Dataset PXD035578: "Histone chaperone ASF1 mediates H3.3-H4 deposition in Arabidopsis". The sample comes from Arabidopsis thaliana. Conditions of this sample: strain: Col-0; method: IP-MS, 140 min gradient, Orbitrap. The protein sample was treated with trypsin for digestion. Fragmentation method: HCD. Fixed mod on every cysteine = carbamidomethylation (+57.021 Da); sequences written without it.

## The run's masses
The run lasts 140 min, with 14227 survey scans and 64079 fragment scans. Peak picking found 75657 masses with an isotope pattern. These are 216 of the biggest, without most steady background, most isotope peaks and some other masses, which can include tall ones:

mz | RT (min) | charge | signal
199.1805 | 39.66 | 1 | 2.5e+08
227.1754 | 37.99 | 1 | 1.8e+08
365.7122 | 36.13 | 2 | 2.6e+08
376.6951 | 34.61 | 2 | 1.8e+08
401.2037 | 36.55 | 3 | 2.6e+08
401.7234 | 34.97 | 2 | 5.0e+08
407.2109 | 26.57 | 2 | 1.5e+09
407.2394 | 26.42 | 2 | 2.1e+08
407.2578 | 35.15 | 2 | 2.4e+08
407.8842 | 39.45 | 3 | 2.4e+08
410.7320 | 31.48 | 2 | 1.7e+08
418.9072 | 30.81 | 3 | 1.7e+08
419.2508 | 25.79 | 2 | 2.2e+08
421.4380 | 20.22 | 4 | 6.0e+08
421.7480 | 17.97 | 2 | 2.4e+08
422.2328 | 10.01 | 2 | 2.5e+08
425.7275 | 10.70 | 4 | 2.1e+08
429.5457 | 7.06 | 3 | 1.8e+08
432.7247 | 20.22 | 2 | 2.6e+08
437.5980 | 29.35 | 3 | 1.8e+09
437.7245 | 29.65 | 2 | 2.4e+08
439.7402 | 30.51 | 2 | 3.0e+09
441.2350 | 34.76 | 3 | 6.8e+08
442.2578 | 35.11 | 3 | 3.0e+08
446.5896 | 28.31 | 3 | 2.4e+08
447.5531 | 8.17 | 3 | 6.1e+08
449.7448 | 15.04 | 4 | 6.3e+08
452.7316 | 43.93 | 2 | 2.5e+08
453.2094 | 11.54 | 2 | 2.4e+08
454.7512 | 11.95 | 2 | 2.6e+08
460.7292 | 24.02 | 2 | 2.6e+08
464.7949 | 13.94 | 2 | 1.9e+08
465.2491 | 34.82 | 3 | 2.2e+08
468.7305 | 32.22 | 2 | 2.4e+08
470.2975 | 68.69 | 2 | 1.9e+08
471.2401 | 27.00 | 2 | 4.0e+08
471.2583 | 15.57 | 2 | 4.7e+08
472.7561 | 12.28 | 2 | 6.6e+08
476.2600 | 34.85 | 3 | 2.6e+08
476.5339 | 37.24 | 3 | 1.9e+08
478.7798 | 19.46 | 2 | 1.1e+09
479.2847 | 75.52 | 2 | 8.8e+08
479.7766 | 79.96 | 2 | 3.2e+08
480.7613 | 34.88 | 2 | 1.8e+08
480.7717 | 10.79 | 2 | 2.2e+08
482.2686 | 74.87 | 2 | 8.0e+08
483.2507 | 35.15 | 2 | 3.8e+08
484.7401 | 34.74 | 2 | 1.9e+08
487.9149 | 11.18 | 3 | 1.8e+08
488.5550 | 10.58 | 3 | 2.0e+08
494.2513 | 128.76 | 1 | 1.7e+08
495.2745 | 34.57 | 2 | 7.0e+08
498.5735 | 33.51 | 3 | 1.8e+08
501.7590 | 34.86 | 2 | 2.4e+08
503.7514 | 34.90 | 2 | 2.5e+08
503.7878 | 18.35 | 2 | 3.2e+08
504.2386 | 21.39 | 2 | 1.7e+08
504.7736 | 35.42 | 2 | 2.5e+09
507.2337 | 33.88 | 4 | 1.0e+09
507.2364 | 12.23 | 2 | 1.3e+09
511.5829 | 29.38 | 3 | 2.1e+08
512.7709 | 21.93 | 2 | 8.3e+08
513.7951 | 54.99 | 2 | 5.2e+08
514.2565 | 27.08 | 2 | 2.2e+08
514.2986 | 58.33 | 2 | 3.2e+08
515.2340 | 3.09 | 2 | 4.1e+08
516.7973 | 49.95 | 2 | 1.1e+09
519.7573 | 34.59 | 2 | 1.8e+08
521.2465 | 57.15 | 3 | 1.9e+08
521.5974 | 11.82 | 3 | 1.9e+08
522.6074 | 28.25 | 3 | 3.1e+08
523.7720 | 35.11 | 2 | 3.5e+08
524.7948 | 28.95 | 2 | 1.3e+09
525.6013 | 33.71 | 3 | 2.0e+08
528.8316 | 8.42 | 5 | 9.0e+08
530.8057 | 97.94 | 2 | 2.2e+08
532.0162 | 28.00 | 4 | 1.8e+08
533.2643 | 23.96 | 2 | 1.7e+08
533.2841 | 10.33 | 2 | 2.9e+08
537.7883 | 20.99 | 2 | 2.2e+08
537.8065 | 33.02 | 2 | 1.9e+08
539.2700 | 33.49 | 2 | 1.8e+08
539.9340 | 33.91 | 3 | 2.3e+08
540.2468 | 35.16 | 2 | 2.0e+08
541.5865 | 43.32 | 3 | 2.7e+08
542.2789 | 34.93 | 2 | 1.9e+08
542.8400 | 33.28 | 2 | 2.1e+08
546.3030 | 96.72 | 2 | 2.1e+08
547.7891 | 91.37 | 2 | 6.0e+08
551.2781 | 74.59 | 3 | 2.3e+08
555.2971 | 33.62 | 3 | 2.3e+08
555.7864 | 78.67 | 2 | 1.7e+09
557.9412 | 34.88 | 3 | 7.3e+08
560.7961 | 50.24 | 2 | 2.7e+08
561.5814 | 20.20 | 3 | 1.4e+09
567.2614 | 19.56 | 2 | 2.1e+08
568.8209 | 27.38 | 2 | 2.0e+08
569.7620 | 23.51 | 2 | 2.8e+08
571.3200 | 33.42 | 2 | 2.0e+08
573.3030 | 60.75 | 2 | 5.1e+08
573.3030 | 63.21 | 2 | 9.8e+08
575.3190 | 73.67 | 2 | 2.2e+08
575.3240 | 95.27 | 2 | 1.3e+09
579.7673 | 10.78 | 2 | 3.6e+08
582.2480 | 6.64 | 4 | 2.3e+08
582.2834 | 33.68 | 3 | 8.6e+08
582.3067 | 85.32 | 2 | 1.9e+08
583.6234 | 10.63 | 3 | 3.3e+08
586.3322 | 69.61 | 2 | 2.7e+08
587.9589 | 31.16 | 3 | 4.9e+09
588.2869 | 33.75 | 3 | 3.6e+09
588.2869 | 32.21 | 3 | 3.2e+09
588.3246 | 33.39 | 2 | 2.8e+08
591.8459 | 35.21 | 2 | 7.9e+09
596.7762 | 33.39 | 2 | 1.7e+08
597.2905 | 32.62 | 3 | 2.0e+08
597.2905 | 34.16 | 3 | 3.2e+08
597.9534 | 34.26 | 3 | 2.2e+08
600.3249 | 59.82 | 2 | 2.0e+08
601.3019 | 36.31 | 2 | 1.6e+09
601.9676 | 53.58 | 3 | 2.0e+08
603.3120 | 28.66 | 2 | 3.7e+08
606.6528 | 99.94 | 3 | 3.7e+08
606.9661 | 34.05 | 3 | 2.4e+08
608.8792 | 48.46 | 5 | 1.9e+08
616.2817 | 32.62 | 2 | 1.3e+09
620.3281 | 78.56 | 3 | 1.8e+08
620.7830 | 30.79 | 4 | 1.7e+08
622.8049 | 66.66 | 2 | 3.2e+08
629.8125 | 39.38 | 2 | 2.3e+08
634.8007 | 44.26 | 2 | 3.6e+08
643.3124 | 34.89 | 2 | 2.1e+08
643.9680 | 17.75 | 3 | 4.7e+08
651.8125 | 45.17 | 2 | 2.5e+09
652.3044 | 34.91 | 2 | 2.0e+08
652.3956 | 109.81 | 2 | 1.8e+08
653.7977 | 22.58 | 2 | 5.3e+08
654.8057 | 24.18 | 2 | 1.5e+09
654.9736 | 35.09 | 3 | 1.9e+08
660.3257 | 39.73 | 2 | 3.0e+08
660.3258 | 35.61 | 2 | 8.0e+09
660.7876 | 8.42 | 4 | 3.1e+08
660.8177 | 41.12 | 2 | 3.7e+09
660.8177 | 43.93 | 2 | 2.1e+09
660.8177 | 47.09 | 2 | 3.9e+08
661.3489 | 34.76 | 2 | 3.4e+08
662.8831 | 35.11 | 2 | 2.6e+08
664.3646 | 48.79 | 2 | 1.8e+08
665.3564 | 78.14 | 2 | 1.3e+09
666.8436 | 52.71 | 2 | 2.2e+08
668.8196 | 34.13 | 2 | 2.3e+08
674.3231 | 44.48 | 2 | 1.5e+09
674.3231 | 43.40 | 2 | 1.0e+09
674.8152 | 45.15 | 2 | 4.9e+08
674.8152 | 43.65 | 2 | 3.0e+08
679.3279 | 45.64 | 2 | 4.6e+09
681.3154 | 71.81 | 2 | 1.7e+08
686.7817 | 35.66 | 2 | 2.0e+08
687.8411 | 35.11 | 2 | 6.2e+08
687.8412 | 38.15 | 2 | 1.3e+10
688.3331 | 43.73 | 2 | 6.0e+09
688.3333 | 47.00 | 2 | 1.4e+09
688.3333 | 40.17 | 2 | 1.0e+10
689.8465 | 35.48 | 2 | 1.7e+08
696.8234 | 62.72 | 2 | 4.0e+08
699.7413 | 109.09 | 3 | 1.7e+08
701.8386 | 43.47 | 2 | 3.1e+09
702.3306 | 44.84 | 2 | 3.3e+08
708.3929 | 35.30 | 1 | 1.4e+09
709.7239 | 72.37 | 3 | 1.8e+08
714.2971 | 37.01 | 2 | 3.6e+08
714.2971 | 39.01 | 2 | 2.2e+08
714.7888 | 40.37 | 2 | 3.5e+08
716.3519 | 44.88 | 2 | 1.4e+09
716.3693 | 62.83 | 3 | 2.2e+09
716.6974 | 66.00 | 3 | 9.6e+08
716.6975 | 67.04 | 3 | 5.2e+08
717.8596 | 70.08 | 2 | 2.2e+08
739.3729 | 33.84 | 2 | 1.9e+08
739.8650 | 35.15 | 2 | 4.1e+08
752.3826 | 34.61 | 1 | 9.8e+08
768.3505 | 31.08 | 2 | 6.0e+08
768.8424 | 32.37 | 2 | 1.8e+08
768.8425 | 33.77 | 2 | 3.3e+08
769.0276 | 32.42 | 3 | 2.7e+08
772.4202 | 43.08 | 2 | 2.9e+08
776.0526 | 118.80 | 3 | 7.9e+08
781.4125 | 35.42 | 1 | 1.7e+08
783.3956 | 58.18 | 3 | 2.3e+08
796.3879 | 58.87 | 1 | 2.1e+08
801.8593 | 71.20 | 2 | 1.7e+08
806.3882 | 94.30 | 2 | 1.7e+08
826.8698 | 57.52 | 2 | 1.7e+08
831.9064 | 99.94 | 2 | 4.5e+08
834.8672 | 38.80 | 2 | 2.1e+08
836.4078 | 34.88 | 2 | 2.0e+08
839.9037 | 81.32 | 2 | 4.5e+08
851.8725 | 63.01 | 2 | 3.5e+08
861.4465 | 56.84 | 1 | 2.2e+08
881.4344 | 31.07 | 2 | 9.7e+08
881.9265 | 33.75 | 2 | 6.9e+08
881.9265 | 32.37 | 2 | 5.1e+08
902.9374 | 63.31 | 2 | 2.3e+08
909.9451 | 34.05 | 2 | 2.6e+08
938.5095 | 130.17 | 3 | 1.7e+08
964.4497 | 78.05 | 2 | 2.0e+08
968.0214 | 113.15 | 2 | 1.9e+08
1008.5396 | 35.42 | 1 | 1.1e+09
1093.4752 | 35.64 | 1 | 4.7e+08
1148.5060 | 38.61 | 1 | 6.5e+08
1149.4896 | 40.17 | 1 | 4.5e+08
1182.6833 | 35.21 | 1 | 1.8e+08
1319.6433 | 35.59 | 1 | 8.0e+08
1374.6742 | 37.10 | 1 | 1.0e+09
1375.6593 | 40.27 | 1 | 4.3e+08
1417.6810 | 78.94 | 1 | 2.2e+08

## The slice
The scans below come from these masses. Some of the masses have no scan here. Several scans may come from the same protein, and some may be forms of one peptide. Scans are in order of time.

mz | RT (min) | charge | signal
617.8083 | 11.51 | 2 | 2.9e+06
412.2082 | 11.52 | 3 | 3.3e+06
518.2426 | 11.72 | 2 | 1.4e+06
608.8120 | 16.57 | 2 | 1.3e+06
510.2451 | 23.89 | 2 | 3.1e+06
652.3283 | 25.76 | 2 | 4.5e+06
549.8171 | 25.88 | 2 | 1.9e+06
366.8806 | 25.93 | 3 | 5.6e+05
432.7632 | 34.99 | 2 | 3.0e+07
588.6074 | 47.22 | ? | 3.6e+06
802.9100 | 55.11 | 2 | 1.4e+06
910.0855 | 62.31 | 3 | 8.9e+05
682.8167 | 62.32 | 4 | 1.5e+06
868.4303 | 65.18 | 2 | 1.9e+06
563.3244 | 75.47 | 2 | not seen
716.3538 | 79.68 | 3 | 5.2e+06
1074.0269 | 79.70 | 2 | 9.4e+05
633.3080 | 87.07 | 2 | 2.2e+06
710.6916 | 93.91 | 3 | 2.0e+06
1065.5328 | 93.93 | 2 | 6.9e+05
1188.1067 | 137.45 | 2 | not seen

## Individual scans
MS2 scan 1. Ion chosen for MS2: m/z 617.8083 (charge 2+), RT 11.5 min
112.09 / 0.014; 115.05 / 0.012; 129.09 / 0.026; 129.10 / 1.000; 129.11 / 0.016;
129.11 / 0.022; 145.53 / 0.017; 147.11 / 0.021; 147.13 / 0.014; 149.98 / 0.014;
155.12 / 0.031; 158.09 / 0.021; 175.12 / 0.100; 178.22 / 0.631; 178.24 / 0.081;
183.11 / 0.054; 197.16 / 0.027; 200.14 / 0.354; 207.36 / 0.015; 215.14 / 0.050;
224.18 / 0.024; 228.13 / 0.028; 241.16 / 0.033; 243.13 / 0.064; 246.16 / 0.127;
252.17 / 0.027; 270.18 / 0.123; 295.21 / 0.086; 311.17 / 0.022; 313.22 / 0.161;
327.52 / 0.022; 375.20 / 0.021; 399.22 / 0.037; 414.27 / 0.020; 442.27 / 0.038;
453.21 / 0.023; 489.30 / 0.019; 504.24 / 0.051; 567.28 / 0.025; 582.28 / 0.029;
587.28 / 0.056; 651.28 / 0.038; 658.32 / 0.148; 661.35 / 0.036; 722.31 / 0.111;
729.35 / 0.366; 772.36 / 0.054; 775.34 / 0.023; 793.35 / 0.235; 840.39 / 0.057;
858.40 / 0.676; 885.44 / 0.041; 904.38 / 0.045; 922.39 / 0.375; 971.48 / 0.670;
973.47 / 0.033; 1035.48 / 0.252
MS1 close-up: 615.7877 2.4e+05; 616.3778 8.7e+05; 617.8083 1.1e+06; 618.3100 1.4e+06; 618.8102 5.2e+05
Peaks accounted for: y1 +R 175.12, y2 +A 246.16, y3 +E 375.20, y4 +E 504.24, y6 +AM(ox) 722.31, y7 +A 793.35, y8 +E 922.39, y9 +I 1035.48, y10++ +K 582.28, b2 +AK 200.14, b3 +I 313.22, b4 +E 442.27, y1-NH3 158.09, y5-CH4SO 587.28, y6-CH4SO 658.32, y7-CH4SO 729.35, y7-H2O 775.34, y8-CH4SO 858.40, y8-H2O 904.38, y9-CH4SO 971.48, b2-NH3 183.11, b3-H2O 295.21, a4 414.27, imm R-NH3 112.09, imm R 129.11
Matches: {"AKIEAAM(ox)EEAR": 0.99}
Source protein: Signal recognition particle subunit SRP68 (At5g61970, A0A654GEA1)

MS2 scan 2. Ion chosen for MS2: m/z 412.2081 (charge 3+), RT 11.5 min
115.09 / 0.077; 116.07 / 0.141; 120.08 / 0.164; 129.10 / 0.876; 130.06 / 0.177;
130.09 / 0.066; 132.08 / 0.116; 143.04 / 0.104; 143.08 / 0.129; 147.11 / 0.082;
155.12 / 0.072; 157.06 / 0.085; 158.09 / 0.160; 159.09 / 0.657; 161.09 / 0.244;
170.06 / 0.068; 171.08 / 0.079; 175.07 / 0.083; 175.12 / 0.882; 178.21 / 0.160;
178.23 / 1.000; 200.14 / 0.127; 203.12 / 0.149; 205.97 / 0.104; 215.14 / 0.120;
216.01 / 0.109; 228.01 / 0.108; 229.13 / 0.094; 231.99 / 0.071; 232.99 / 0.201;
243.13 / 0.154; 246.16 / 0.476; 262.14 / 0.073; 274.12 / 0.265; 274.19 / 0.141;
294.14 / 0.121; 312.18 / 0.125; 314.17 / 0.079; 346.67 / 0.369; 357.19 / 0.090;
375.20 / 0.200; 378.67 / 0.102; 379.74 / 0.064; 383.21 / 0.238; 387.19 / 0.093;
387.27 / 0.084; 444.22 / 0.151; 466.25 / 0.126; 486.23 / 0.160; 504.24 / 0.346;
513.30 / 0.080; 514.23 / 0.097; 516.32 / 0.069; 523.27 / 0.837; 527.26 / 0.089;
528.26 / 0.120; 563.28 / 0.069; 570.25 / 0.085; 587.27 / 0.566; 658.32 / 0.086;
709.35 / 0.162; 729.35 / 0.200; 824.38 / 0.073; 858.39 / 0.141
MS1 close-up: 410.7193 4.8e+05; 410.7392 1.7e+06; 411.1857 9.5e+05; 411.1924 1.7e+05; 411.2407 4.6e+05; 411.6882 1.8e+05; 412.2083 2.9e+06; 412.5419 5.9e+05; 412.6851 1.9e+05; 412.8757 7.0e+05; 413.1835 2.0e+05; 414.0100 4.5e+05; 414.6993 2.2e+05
The same neutral mass as scan 1, at another charge and at about the same time. The peaks in common include scan 1's b2, y1, y2, y3 and y4.
Peaks accounted for: y1 +R 175.12, y2 +A 246.16, y3 +E 375.20, y4 +E 504.24, b2 +AK 200.14, b5 +IEA 513.30, y1-NH3 158.09, y2-NH3 229.13, y3-H2O 357.19, y4-H2O 486.23, y6-CH4SO 658.32, y7-CH4SO 729.35, y8-CH4SO 858.39, IEA internal 314.17
Matches: {"AKIEAAM(ox)EEAR": 0.99}
Source protein: Signal recognition particle subunit SRP68 (At5g61970, A0A654GEA1)

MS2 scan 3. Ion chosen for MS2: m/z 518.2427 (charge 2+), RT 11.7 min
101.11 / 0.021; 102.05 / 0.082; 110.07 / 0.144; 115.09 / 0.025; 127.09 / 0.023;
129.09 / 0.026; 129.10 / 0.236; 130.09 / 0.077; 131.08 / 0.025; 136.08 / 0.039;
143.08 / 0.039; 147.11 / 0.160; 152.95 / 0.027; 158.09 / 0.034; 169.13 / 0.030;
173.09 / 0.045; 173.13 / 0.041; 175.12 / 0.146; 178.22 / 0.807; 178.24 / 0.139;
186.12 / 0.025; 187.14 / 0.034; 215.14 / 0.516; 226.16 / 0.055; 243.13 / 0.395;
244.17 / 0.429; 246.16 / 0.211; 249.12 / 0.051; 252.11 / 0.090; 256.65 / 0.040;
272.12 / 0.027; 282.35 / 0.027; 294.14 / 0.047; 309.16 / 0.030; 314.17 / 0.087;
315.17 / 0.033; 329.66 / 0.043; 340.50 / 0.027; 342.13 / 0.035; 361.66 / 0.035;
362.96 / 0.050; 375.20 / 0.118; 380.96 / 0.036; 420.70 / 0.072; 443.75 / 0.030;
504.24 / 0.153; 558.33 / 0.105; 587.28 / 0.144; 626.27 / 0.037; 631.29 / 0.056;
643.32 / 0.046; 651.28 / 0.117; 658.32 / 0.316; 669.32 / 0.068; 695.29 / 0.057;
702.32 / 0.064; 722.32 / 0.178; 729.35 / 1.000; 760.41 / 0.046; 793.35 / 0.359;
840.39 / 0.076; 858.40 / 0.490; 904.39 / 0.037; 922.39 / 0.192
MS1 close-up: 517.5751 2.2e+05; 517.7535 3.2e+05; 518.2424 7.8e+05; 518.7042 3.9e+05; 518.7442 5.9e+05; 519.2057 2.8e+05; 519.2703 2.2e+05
Relative to scan 1, this peptide measures about 199.13 Da lighter. Shared peaks include that scan's y1, y2, y3, y4, y6, y7 and y8. Moved by the same mass: scan 1's b4 to 243.13 (b2 here).
Peaks accounted for: y1 +R 175.12, y2 +A 246.16, y3 +E 375.20, y4 +E 504.24, y5 +M(ox) 651.28, y6 +A 722.32, y6++ 361.66, y7 +A 793.35, y8 +E 922.39, b2 +IE 243.13, b3 +A 314.17, y1-NH3 158.09, y5-CH4SO 587.28, y6-CH4SO 658.32, y6-CH4SO++ 329.66, y7-CH4SO 729.35, y8-CH4SO 858.40, y8-H2O 904.39, a2 215.14, imm E 102.05
Matches: {"IEAAM(ox)EEAR": 0.99}
Source protein: Signal recognition particle subunit SRP68 (At5g61970, A0A654GEA1)

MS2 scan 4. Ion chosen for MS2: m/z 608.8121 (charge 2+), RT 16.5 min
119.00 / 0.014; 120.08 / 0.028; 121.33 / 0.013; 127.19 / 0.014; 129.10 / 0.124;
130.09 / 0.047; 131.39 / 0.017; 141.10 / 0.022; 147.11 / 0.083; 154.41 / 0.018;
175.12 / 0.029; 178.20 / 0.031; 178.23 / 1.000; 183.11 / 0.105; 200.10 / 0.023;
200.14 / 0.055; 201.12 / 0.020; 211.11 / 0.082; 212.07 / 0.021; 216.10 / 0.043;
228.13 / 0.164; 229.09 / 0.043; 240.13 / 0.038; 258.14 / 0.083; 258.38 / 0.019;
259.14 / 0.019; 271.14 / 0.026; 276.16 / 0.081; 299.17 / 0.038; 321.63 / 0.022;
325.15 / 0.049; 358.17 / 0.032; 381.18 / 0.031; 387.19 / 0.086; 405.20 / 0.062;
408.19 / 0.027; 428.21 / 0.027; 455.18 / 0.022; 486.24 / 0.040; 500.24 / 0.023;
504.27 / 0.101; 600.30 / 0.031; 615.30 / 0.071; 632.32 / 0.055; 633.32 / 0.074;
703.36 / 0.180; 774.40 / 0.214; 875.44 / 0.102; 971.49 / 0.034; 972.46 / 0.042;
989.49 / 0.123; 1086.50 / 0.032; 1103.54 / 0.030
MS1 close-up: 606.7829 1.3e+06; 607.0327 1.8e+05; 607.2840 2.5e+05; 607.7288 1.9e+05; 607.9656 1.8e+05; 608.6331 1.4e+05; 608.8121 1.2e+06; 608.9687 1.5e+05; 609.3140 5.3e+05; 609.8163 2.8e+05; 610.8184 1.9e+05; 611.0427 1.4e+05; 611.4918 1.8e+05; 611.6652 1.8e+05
Peaks accounted for: y1 +K 147.11, y2 +E 276.16, y3 +E 405.20, y4 +V 504.27, y5 +Q 632.32, y6 +A 703.36, y7 +A 774.40, y8 +T 875.44, y9 +N 989.49, y10 +N 1103.54, b2 +LN 228.13, y1-H2O 129.10, y1-NH3 130.09, y2-H2O 258.14, y3-H2O 387.19, y5-NH3 615.30, y9-H2O 971.49, y9-NH3 972.46, y9-H2O++ 486.24, y10-NH3 1086.50, b2-NH3 211.11, b3-NH3 325.15, a2 200.14, precursor-NH3++ 600.30, AQ internal 200.10, NT internal 216.10, NN internal 229.09, AAQ internal 271.14, AQV internal 299.17, AQVE internal 428.21
Matches: {"LNNTAAQVEEK": 0.99}
Source protein: Signal recognition particle subunit SRP68 (At5g61970, A0A654GEA1)

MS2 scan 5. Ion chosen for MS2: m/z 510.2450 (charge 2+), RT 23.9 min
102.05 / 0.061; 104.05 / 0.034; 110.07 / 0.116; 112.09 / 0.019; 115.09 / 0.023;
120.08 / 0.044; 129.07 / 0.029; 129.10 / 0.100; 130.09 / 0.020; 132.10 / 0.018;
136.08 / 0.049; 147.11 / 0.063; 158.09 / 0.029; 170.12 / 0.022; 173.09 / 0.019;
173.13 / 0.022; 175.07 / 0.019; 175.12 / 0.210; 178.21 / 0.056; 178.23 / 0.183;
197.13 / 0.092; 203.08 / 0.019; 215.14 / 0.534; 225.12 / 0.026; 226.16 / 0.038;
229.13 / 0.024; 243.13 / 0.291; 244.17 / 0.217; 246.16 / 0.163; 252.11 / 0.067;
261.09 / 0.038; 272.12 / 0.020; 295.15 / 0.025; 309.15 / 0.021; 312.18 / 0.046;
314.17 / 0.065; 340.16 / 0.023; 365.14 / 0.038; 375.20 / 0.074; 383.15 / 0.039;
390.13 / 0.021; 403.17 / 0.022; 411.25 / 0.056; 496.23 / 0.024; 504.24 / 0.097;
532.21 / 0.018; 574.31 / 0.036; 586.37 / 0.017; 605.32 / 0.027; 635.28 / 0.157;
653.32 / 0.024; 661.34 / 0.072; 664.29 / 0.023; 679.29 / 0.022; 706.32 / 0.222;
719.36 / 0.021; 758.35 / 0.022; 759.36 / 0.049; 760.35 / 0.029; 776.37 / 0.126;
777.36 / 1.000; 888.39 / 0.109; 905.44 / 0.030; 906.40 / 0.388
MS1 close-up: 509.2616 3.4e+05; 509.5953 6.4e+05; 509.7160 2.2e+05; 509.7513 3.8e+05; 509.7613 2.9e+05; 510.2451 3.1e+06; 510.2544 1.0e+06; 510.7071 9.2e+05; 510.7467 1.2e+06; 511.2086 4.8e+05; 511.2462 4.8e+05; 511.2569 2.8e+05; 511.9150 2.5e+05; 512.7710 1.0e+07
Against scan 3, this peptide measures about 16.00 Da lighter. Recurring here: scan 3's b2, b3, y1, y2, y3 and y4. Shifted by that mass: that scan's y5 to 635.28, y6 to 706.32, y7 to 777.36, y8 to 906.40.
Peaks accounted for: y1 +R 175.12, y2 +A 246.16, y3 +E 375.20, y4 +E 504.24, y5 +M 635.28, y6 +A 706.32, y7 +A 777.36, y8 +E 906.40, b2 +IE 243.13, b3 +A 314.17, y1-NH3 158.09, y2-NH3 229.13, y8-H2O 888.39, b2-H2O 225.12, a2 215.14, AM internal 203.08, ME internal 261.09, EAA internal 272.12, MEE internal 390.13, EAAM internal 403.17, imm E 102.05, imm M 104.05, imm R-NH3 112.09
Matches: {"IEAAMEEAR": 0.99}
Source protein: Signal recognition particle subunit SRP68 (At5g61970, A0A654GEA1)
Further peaks fit a co-eluting peptide: EIDSYVHR (2+), giving y2 312.18, y3 411.25, y4 574.31, y5 661.34, y6 776.37

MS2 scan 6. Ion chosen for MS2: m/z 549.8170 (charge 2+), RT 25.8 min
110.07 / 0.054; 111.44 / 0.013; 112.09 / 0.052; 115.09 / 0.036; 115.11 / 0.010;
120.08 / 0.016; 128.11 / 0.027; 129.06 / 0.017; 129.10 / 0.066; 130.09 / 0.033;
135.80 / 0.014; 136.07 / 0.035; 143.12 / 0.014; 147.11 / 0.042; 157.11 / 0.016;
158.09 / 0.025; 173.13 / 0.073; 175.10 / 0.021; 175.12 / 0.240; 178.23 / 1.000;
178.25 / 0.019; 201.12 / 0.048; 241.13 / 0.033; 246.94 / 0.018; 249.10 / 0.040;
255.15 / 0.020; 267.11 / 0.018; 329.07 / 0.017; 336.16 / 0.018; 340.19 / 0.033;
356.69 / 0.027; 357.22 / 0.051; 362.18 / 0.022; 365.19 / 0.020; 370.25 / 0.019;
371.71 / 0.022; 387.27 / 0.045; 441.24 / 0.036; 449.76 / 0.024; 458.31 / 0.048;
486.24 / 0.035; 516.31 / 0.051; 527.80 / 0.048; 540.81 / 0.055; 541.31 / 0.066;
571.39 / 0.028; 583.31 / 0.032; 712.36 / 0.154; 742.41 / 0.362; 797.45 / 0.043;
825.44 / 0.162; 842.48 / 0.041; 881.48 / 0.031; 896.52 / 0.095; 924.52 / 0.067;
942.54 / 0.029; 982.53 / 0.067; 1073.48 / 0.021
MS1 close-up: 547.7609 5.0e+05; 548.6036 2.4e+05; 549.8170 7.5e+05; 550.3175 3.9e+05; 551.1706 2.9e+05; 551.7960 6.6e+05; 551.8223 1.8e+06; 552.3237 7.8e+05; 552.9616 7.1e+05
Peaks accounted for: y1 +R 175.12, y3 +LV 387.27, y4 +E 516.31, y6 +PE 742.41, y6++ 371.71, y7++ +R 449.76, b2 +VT 201.12, b3 +R 357.22, b5 +PE 583.31, b6 +E 712.36, b6++ 356.69, b7 +L 825.44, b8 +V 924.52, y1-H2O 157.11, y1-NH3 158.09, y3-NH3 370.25, y7-NH3 881.48, y7-NH3++ 441.24, y8-NH3 982.53, a2 173.13, a7 797.45, a8 896.52, precursor-H2O++ 540.81, imm R-NH3 112.09, precursor-H2O++ M+1 541.31
Matches: {"VTRPEELVR": 0.99}
Source protein: Signal recognition particle subunit SRP68 (At5g61970, A0A654GEA1)

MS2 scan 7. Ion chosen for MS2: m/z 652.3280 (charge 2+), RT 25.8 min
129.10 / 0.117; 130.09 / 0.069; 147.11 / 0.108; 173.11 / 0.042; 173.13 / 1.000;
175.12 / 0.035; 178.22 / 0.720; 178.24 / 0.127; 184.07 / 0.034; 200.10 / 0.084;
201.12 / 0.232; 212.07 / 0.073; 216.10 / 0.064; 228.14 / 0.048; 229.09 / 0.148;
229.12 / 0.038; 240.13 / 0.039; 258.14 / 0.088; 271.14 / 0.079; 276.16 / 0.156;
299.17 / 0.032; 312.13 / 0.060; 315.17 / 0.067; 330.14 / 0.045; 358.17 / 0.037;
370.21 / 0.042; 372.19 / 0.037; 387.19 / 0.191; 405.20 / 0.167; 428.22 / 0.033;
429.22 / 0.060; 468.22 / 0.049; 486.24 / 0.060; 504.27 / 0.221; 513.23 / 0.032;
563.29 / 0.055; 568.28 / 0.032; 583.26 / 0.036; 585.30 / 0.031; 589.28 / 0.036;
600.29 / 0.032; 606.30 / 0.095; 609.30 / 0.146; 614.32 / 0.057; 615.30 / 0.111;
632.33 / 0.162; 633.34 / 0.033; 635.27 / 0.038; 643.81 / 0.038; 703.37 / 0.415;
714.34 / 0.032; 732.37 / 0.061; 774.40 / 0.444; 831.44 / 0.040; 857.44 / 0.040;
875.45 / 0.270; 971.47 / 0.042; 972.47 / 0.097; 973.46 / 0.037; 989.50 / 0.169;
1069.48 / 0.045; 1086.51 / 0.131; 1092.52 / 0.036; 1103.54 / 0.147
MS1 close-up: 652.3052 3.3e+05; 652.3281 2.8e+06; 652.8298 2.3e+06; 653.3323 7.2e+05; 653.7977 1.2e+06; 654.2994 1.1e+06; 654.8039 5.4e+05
Against scan 4, this peptide measures about 87.03 Da heavier. Recurring here: that scan's y3, y4, y5, y6, y7, y8, y9 and y10. Moved by the same mass: scan 4's b2 to 315.17 (b3 here).
Peaks accounted for: y1 +K 147.11, y2 +E 276.16, y3 +E 405.20, y4 +V 504.27, y5 +Q 632.33, y6 +A 703.37, y7 +A 774.40, y8 +T 875.45, y9 +N 989.50, y10 +N 1103.54, b2 +SL 201.12, b3 +N 315.17, y1-H2O 129.10, y1-NH3 130.09, y2-H2O 258.14, y3-H2O 387.19, y5-H2O 614.32, y5-NH3 615.30, y8-H2O 857.44, y9-NH3 972.47, y10-NH3 1086.51, b5-NH3 513.23, a2 173.13, AQ internal 200.10, NT internal 216.10, LN internal 228.14, NN internal 229.09, AAQ internal 271.14, AQV internal 299.17, AAQV internal 370.21, TAAQ internal 372.19, AQVE internal 428.22
Matches: {"SLNNTAAQVEEK": 0.99}
Source protein: Signal recognition particle subunit SRP68 (At5g61970, A0A654GEA1)

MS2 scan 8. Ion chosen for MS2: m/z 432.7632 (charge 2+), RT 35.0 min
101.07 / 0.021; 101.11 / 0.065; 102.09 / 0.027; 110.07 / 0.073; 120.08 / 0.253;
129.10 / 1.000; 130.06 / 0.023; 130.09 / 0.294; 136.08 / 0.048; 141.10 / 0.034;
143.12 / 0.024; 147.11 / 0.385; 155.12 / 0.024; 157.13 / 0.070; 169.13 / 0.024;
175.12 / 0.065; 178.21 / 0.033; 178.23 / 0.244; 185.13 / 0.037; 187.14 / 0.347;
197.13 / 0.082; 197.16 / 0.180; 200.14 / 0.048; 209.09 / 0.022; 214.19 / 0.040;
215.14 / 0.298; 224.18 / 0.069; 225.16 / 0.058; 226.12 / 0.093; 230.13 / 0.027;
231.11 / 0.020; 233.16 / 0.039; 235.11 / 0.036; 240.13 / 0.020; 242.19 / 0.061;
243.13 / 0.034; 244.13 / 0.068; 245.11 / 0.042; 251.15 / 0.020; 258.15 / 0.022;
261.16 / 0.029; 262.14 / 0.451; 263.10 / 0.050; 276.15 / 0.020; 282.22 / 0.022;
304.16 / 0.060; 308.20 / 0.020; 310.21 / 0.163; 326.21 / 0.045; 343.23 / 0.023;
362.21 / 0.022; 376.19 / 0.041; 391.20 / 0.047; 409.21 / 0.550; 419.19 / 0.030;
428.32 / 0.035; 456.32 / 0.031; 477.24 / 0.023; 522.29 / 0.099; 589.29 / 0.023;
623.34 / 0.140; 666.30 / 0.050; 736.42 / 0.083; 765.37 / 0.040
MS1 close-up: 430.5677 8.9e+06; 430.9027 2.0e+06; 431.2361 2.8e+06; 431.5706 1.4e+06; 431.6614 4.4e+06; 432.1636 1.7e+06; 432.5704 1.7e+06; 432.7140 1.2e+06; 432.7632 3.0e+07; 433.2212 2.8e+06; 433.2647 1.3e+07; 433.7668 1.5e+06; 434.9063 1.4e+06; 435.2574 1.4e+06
Peaks accounted for: y1 +K 147.11, y2 +D 262.14, y3 +F 409.21, y4 +I 522.29, y5 +T 623.34, y6 +L 736.42, b2 +KL 242.19, b3 +T 343.23, b4 +I 456.32, y1-H2O 129.10, y1-NH3 130.09, y2-H2O 244.13, y2-NH3 245.11, y3-H2O 391.20, b2-H2O 224.18, b2-NH3 225.16, b3-NH3 326.21, a1 101.11, a2 214.19, a4 428.32, LT-CO internal 187.14, LT-H2O internal 197.13, LT internal 215.14, IF-CO internal 233.16, FD-CO internal 235.11, IF internal 261.16, FD internal 263.10, TIF internal 362.21, IFD internal 376.19, TIFD internal 477.24, imm F 120.08
Matches: {"KLTIFDK": 0.99}
Source protein: Signal recognition particle subunit SRP68 (At5g61970, A0A654GEA1)

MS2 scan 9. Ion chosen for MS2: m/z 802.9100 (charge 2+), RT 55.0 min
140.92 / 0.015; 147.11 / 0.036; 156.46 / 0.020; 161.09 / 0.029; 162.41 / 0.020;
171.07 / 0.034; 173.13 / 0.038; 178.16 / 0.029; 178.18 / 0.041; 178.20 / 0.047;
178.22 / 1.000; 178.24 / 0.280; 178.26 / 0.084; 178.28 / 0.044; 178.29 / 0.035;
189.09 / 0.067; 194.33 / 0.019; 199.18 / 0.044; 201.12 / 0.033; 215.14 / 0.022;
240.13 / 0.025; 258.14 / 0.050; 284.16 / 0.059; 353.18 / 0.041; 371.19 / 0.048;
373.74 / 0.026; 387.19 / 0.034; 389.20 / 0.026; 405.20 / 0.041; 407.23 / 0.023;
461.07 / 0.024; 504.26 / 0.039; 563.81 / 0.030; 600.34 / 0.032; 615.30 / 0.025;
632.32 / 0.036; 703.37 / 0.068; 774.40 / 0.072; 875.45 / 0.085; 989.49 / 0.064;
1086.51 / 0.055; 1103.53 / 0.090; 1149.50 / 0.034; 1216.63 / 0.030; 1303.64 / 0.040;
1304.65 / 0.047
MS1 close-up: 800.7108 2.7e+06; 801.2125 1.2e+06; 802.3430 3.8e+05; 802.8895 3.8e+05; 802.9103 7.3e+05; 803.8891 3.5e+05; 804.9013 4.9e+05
Compared with scan 7, this peptide measures about 301.16 Da heavier. Recurring here: scan 7's y3, y4, y5, y6, y7, y8, y9 and y10.
Peaks accounted for: y1 +K 147.11, y3 +EE 405.20, y4 +V 504.26, y5 +Q 632.32, y6 +A 703.37, y7 +A 774.40, y8 +T 875.45, y9 +N 989.49, y10 +N 1103.53, y11 +L 1216.63, y12 +S 1303.64, b2 +ST 189.09, b4 +IS 389.20, y2-H2O 258.14, y3-H2O 387.19, y5-NH3 615.30, y10-NH3 1086.51, b2-H2O 171.07, b3-H2O 284.16, b4-H2O 371.19, a2 161.09
Matches: {"STISLNNTAAQVEEK": 0.99}
Source protein: Signal recognition particle subunit SRP68 (At5g61970, A0A654GEA1)

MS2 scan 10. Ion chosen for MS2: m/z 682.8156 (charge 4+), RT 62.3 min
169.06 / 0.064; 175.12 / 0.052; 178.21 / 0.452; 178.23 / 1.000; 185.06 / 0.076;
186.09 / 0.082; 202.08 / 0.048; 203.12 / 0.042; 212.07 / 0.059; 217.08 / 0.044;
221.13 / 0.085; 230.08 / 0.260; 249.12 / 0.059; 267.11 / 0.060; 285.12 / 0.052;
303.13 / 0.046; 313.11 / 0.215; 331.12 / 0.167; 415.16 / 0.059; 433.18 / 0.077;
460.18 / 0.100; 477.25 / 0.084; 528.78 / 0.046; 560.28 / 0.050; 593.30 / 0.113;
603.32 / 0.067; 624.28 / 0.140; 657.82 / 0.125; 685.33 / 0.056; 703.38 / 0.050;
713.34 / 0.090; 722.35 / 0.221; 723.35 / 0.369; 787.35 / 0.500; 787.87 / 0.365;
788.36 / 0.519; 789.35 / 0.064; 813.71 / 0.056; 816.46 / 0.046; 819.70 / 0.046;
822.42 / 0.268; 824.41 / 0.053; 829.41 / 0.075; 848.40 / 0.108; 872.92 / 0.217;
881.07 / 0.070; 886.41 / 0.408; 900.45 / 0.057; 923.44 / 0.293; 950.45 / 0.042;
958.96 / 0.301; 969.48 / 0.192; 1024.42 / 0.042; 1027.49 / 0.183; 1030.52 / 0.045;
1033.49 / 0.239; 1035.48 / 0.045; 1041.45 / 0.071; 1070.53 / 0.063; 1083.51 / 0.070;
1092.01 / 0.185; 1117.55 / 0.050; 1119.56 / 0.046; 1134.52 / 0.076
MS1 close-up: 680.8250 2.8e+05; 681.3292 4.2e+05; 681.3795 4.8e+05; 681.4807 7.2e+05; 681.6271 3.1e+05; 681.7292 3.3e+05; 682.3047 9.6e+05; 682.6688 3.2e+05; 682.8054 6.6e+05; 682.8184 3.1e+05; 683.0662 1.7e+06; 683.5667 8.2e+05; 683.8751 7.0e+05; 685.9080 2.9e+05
Peaks accounted for: y1 +R 175.12, y5 603.32, y7 +PE 829.41, y8 +A 900.45, y9++ +R 528.78, y10++ +E 593.30, y11++ +E 657.82, y12++ +E 722.35, y13++ +M 787.87, y15++ +GI 872.92, y16++ +T 923.44, y17++ +A 958.96, y18++ +H 1027.49, y18+++ 685.33, y19++ +E 1092.01, y22+++ +SCI 848.40, y23+++ +N 886.41, b2 +AN 186.09, b10 1041.45, y12-H2O++ 713.34, y17-NH3++ 950.45, b2-NH3 169.06, b10-NH3 1024.42, y13++ M+1 788.36
Matches: {"ANSCIEHATGIMEEERAPENLSNR": 0.99}
Source protein: Signal recognition particle subunit SRP68 (At5g61970, A0A654GEA1)
Further peaks fit a co-eluting peptide: DNTFVYM(ox)CGLK (2+), giving b2 230.08, b3 331.12, y4 477.25, y5 624.28, y6 787.35, y8 1033.49

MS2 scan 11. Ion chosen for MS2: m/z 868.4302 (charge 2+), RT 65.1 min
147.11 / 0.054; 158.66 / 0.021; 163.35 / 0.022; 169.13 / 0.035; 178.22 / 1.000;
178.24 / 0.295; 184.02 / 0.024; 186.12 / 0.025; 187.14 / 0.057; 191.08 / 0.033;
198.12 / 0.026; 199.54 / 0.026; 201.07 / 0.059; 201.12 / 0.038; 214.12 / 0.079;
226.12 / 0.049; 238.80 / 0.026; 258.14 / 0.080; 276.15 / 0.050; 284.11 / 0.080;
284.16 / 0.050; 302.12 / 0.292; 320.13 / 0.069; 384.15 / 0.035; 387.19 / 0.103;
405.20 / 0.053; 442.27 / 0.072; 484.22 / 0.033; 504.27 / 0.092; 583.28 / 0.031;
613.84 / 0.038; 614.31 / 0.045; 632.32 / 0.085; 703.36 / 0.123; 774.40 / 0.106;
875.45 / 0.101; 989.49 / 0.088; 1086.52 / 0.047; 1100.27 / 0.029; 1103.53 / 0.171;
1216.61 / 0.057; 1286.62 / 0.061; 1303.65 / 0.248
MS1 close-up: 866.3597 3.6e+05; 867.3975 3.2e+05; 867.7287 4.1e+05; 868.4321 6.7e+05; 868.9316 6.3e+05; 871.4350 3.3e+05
Compared with scan 9, this peptide measures about 131.04 Da heavier. The peaks in common include that scan's y5, y6, y7, y8, y9, y10, y11 and y12. Shifted by that mass: scan 9's b2 to 320.13 (b3 here).
Peaks accounted for: y1 +K 147.11, y2 +E 276.15, y3 +E 405.20, y4 +V 504.27, y5 +Q 632.32, y6 +A 703.36, y7 +A 774.40, y8 +T 875.45, y9 +N 989.49, y10 +N 1103.53, y11 +L 1216.61, y12 +S 1303.65, b3 +MST 320.13, y2-H2O 258.14, y3-H2O 387.19, y5-H2O 614.31, y12-NH3 1286.62, b2-H2O 201.07, b3-H2O 302.12, b11-H2O 1086.52, a2 191.08, IS internal 201.12
Matches: {"MSTISLNNTAAQVEEK": 0.99}
Source protein: Signal recognition particle subunit SRP68 (At5g61970, A0A654GEA1)

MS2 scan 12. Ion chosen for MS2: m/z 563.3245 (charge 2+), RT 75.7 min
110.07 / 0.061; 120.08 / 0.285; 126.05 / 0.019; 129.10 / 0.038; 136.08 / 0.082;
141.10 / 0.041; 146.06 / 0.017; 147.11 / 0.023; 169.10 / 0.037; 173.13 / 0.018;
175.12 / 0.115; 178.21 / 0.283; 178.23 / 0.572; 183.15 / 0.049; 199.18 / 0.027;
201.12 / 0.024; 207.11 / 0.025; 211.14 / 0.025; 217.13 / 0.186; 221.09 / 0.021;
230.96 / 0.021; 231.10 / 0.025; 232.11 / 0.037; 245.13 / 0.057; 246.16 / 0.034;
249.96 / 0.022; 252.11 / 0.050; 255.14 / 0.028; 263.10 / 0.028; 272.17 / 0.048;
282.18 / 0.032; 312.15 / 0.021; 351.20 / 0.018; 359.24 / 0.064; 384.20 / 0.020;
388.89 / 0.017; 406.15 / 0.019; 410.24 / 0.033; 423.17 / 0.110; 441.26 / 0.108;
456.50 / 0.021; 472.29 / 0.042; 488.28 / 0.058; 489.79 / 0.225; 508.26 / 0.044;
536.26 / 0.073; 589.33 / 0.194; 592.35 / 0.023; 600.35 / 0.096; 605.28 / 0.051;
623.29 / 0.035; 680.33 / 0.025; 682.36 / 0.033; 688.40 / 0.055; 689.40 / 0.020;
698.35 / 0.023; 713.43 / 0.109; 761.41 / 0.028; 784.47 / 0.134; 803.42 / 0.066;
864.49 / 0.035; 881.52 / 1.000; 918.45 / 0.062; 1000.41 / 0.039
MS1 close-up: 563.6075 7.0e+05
Peaks accounted for: y1 +R 175.12, y2 +P 272.17, y4 +SI 472.29, y5 +Q 600.35, y6 +L 713.43, y7 +A 784.47, y8 +P 881.52, y8++ 441.26, y9++ +P 489.79, b2 +FP 245.13, y2-NH3 255.14, y8-NH3 864.49, a2 217.13, PA-CO internal 141.10, PA internal 169.10, SI-CO internal 173.13, IP-CO internal 183.15, SI internal 201.12, IP internal 211.14, PAL internal 282.18, PALQ internal 410.24, imm F 120.08
Matches: {"FPPALQSIPR": 0.99}
Source protein: Signal recognition particle subunit SRP68 (At5g61970, A0A654GEA1)
Further peaks fit a co-eluting peptide: HNGNISFDDVTEIAR (3+), giving y2 246.16, b2 252.11, y3 359.24, b4 423.17, y4 488.28, b5 536.26, y5 589.33, b6 623.29, y6 688.40, y7 803.42, y8 918.45, b9 1000.41

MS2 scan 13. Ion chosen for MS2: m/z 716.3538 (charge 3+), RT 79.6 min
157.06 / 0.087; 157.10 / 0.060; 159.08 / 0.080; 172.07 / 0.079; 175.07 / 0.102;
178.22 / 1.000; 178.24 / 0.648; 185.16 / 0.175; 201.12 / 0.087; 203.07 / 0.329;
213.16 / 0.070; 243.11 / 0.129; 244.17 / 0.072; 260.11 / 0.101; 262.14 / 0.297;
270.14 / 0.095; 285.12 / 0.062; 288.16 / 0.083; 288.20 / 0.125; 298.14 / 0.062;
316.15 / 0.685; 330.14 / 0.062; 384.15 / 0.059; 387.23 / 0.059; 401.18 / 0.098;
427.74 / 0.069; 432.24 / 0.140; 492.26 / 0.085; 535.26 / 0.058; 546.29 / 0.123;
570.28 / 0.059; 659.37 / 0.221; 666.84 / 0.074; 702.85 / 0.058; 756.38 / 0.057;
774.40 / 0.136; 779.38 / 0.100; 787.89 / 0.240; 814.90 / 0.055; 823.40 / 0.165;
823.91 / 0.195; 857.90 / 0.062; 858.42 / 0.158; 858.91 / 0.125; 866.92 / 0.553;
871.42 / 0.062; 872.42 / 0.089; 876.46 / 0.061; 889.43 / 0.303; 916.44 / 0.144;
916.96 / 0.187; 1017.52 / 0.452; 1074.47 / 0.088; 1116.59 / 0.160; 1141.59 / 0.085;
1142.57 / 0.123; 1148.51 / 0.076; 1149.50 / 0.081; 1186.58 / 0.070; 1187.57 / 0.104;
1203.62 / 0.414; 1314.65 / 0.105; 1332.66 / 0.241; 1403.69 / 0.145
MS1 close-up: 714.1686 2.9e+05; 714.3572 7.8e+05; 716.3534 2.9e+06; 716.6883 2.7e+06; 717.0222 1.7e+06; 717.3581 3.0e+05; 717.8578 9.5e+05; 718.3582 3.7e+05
Peaks accounted for: y2 +DK 262.14, y4 +GL 432.24, y5 +N 546.29, y6 +L 659.37, y7 +D 774.40, y8 +D 889.43, y9 +K 1017.52, y10 +V 1116.59, y11 +S 1203.62, y12 +E 1332.66, y12++ 666.84, y13 +A 1403.69, y15++ +GN 787.89, y16++ +A 823.40, y17++ +S 866.92, b2 +SD 203.07, b3 +L 316.15, y7-H2O 756.38, y8-H2O 871.42, y12-H2O 1314.65, y15-NH3++ 779.38, y16-NH3++ 814.90, b3-H2O 298.14, a2 175.07, a3 288.16, SA internal 159.08, GN internal 172.07, LV-CO internal 185.16, LV internal 213.16, AGN internal 243.11, SAGN internal 330.14, y16++ M+1 823.91
Matches: {"SDLVSAGNAESVKDDLNGLDK": 0.99}
Source protein: Signal recognition particle subunit SRP68 (At5g61970, A0A654GEA1)

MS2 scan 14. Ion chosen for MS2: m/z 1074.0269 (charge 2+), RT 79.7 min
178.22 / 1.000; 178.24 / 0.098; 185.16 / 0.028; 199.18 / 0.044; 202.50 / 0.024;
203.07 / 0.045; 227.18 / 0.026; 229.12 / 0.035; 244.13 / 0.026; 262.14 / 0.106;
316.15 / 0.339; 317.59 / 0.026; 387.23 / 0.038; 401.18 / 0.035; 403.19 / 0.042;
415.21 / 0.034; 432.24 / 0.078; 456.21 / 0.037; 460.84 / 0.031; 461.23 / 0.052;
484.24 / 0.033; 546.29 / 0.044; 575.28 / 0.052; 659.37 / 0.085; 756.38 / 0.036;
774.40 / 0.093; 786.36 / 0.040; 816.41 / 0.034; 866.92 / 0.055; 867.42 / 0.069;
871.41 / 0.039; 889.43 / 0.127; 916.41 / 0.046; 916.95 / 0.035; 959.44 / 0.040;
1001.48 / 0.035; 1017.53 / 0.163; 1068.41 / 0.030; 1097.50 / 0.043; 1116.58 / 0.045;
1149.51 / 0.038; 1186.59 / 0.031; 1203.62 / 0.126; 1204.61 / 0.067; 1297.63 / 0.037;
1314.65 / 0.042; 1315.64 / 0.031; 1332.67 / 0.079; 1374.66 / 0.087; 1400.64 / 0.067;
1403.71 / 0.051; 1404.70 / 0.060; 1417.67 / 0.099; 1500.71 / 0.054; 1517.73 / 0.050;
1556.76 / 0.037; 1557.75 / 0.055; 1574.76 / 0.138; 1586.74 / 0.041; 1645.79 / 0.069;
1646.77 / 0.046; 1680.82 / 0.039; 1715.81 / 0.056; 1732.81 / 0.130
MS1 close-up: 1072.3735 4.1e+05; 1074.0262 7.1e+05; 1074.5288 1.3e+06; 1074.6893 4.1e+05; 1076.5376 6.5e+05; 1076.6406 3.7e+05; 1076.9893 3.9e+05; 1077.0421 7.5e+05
Same neutral mass as scan 13, in a different charge state and at about the same time. Shared peaks include that scan's y7, y8, y9, y10, y11, y12, y13 and y17++.
Peaks accounted for: y2 +DK 262.14, y4 +GL 432.24, y5 +N 546.29, y6 +L 659.37, y7 +D 774.40, y8 +D 889.43, y9 +K 1017.53, y10 +V 1116.58, y11 +S 1203.62, y12 +E 1332.67, y13 +A 1403.71, y14 +N 1517.73, y15 +G 1574.76, y16 +A 1645.79, y17 +S 1732.81, y17++ 866.92, b2 +SD 203.07, b3 +L 316.15, b4 +V 415.21, b17 1715.81, y2-H2O 244.13, y7-H2O 756.38, y8-H2O 871.41, y11-NH3 1186.59, y12-H2O 1314.65, y12-NH3 1315.64, y14-NH3 1500.71, y15-H2O 1556.76, y15-NH3 1557.75, b5-H2O 484.24, a4 387.23, DL internal 229.12, y17++ M+1 867.42, y13 M+1 1404.70
Matches: {"SDLVSAGNAESVKDDLNGLDK": 0.99}
Source protein: Signal recognition particle subunit SRP68 (At5g61970, A0A654GEA1)

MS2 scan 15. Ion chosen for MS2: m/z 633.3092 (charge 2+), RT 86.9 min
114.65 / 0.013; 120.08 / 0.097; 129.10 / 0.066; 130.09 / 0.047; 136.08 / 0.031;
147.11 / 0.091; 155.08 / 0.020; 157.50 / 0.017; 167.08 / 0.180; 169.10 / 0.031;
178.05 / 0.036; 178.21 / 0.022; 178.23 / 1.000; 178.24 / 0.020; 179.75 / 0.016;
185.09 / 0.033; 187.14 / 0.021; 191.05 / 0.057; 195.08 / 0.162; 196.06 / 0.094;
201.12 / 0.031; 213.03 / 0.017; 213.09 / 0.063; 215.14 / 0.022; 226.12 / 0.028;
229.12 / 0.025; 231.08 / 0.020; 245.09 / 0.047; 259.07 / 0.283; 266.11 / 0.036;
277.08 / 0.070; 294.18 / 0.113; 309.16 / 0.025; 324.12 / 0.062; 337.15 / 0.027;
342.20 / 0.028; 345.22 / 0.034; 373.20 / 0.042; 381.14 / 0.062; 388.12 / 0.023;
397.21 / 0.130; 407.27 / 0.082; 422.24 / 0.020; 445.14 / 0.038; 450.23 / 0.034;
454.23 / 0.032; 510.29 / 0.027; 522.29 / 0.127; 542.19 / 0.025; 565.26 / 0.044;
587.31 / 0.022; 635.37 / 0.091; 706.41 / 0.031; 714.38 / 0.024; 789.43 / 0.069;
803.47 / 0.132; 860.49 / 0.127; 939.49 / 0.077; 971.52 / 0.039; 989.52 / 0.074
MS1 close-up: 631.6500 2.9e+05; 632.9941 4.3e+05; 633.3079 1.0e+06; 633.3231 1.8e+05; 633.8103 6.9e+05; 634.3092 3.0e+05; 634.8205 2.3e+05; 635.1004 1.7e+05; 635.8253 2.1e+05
Peaks accounted for: y1 +K 147.11, y2 +F 294.18, y3 +L 407.27, y4 +D 522.29, y5 +L 635.37, y6 +A 706.41, y7 +P 803.47, y8 +G 860.49, y9 +E 989.52, b2 +EM(ox) 277.08, y1-H2O 129.10, y1-NH3 130.09, y9-H2O 971.52, b2-CH4SO 213.09, b2-H2O 259.07, b3-H2O 388.12, b4-H2O 445.14, b5-H2O 542.19, GPA internal 226.12, LDL internal 342.20, PALD internal 397.21, PALDL internal 510.29, imm F 120.08
Matches: {"EM(ox)EGPALDLFK": 0.99}
Source protein: Signal recognition particle subunit SRP68 (At5g61970, A0A654GEA1)

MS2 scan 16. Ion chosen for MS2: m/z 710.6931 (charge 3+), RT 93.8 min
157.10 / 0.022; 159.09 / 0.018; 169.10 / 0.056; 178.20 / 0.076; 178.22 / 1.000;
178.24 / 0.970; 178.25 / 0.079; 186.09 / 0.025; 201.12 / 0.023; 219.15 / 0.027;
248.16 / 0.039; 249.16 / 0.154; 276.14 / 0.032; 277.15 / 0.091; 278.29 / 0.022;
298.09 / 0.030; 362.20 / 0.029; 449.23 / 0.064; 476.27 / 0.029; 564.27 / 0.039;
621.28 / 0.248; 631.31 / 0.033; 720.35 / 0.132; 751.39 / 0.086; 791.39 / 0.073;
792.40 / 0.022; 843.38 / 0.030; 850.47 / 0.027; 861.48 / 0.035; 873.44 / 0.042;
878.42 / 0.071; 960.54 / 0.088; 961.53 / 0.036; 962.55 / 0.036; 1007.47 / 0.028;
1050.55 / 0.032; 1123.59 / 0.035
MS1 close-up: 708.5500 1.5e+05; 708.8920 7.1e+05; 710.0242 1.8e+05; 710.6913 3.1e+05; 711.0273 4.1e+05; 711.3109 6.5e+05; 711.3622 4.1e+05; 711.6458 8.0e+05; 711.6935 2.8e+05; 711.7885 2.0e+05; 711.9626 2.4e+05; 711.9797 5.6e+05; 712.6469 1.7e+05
Peaks accounted for: y2 +TK 248.16, y3 +N 362.20, y4 +S 449.23, y5 +D 564.27, y6 +G 621.28, y7 +V 720.35, y8 +A 791.39, y9 +S 878.42, y10 +E 1007.47, b2 +YL 277.15, b7 861.48, b8 +V 960.54, b9 +Y 1123.59, a2 249.16
Matches: {"YLLDKLDVYESAVGDSNTK": 0.99}
Source protein: Signal recognition particle subunit SRP68 (At5g61970, A0A654GEA1)

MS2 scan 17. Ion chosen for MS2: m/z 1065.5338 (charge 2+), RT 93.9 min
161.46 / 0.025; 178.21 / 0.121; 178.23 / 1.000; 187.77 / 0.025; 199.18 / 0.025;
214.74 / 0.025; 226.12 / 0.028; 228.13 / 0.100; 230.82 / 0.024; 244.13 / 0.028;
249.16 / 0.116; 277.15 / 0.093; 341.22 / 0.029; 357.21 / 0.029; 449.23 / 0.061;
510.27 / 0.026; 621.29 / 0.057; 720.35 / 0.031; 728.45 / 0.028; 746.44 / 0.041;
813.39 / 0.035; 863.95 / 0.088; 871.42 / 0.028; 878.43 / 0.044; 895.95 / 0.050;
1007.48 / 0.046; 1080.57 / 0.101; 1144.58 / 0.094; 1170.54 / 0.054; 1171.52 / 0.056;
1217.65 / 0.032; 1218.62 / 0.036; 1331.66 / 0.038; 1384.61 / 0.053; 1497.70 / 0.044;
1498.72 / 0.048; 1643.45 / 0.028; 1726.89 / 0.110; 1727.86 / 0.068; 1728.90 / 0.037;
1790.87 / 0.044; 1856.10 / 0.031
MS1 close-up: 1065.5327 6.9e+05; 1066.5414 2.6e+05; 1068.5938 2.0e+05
Same neutral mass as scan 16, at another charge and at about the same time. The peaks in common include scan 16's b2, y4, y6, y7, y9 and y10.
Peaks accounted for: y4 449.23, y6 +GD 621.29, y7 +V 720.35, y9 +SA 878.43, y10 +E 1007.48, y11 +Y 1170.54, y13 +DV 1384.61, y14 +L 1497.70, y15++ +K 813.39, b2 +YL 277.15, b6 746.44, a2 249.16, AVG internal 228.13, LDK internal 357.21
Matches: {"YLLDKLDVYESAVGDSNTK": 0.99}
Source protein: Signal recognition particle subunit SRP68 (At5g61970, A0A654GEA1)

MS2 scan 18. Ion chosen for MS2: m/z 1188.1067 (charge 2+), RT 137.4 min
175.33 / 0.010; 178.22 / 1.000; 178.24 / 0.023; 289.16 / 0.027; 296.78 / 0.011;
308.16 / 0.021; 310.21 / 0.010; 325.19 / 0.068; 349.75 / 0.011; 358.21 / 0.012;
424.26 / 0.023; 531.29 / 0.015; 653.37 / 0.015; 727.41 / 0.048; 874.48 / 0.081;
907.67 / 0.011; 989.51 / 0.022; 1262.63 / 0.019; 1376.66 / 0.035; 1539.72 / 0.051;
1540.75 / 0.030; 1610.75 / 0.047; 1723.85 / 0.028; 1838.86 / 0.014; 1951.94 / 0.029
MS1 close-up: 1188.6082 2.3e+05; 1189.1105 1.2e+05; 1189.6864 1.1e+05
Peaks accounted for: y2 +NR 289.16, y4 +IE 531.29, y6 +PV 727.41, y7 +F 874.48, y8 +D 989.51, y10 +CI 1262.63, y11 +N 1376.66, y12 +Y 1539.72, y13 +A 1610.75, y14 +L 1723.85, y15 +D 1838.86, y16 +L 1951.94, b3 +NPI 325.19, b4 +V 424.26, b3-NH3 308.16, PIV internal 310.21
Matches: {"NPIVLDLAYNCIDFPVIENR": 0.99}
Source protein: Signal recognition particle subunit SRP68 (At5g61970, A0A654GEA1)

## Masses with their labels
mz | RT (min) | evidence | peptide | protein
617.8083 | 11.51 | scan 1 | AKIEAAM(ox)EEAR | Signal recognition particle subunit SRP68 (A0A654GEA1)
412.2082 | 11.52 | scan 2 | AKIEAAM(ox)EEAR | Signal recognition particle subunit SRP68 (A0A654GEA1)
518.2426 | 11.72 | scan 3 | IEAAM(ox)EEAR | Signal recognition particle subunit SRP68 (A0A654GEA1)
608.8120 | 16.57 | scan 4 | LNNTAAQVEEK | Signal recognition particle subunit SRP68 (A0A654GEA1)
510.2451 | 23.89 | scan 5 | IEAAMEEAR | Signal recognition particle subunit SRP68 (A0A654GEA1)
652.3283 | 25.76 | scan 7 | SLNNTAAQVEEK | Signal recognition particle subunit SRP68 (A0A654GEA1)
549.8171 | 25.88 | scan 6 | VTRPEELVR | Signal recognition particle subunit SRP68 (A0A654GEA1)
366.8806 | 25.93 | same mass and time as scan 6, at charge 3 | VTRPEELVR | Signal recognition particle subunit SRP68 (A0A654GEA1)
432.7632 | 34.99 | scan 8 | KLTIFDK | Signal recognition particle subunit SRP68 (A0A654GEA1)
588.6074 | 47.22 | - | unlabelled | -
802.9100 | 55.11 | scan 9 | STISLNNTAAQVEEK | Signal recognition particle subunit SRP68 (A0A654GEA1)
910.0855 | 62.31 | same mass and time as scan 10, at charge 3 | ANSCIEHATGIMEEERAPENLSNR | Signal recognition particle subunit SRP68 (A0A654GEA1)
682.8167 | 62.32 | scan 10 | ANSCIEHATGIMEEERAPENLSNR | Signal recognition particle subunit SRP68 (A0A654GEA1)
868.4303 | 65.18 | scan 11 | MSTISLNNTAAQVEEK | Signal recognition particle subunit SRP68 (A0A654GEA1)
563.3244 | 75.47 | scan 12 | FPPALQSIPR | Signal recognition particle subunit SRP68 (A0A654GEA1)
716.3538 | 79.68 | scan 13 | SDLVSAGNAESVKDDLNGLDK | Signal recognition particle subunit SRP68 (A0A654GEA1)
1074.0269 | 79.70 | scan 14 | SDLVSAGNAESVKDDLNGLDK | Signal recognition particle subunit SRP68 (A0A654GEA1)
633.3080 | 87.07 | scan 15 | EM(ox)EGPALDLFK | Signal recognition particle subunit SRP68 (A0A654GEA1)
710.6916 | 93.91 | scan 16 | YLLDKLDVYESAVGDSNTK | Signal recognition particle subunit SRP68 (A0A654GEA1)
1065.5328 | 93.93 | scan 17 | YLLDKLDVYESAVGDSNTK | Signal recognition particle subunit SRP68 (A0A654GEA1)
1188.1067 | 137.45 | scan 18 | NPIVLDLAYNCIDFPVIENR | Signal recognition particle subunit SRP68 (A0A654GEA1)

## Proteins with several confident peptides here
- Scans 1, 2, 3, 4, 5, 6, 7, 8, 9, 10, 11, 12, 13, 14, 15, 16, 17 and 18: 14 peptides of Signal recognition particle subunit SRP68 (At5g61970, A0A654GEA1). These scans cover residues 236-257, 308-314, 328-348, 384-392, 494-552 and 560-589 of its 605 residues.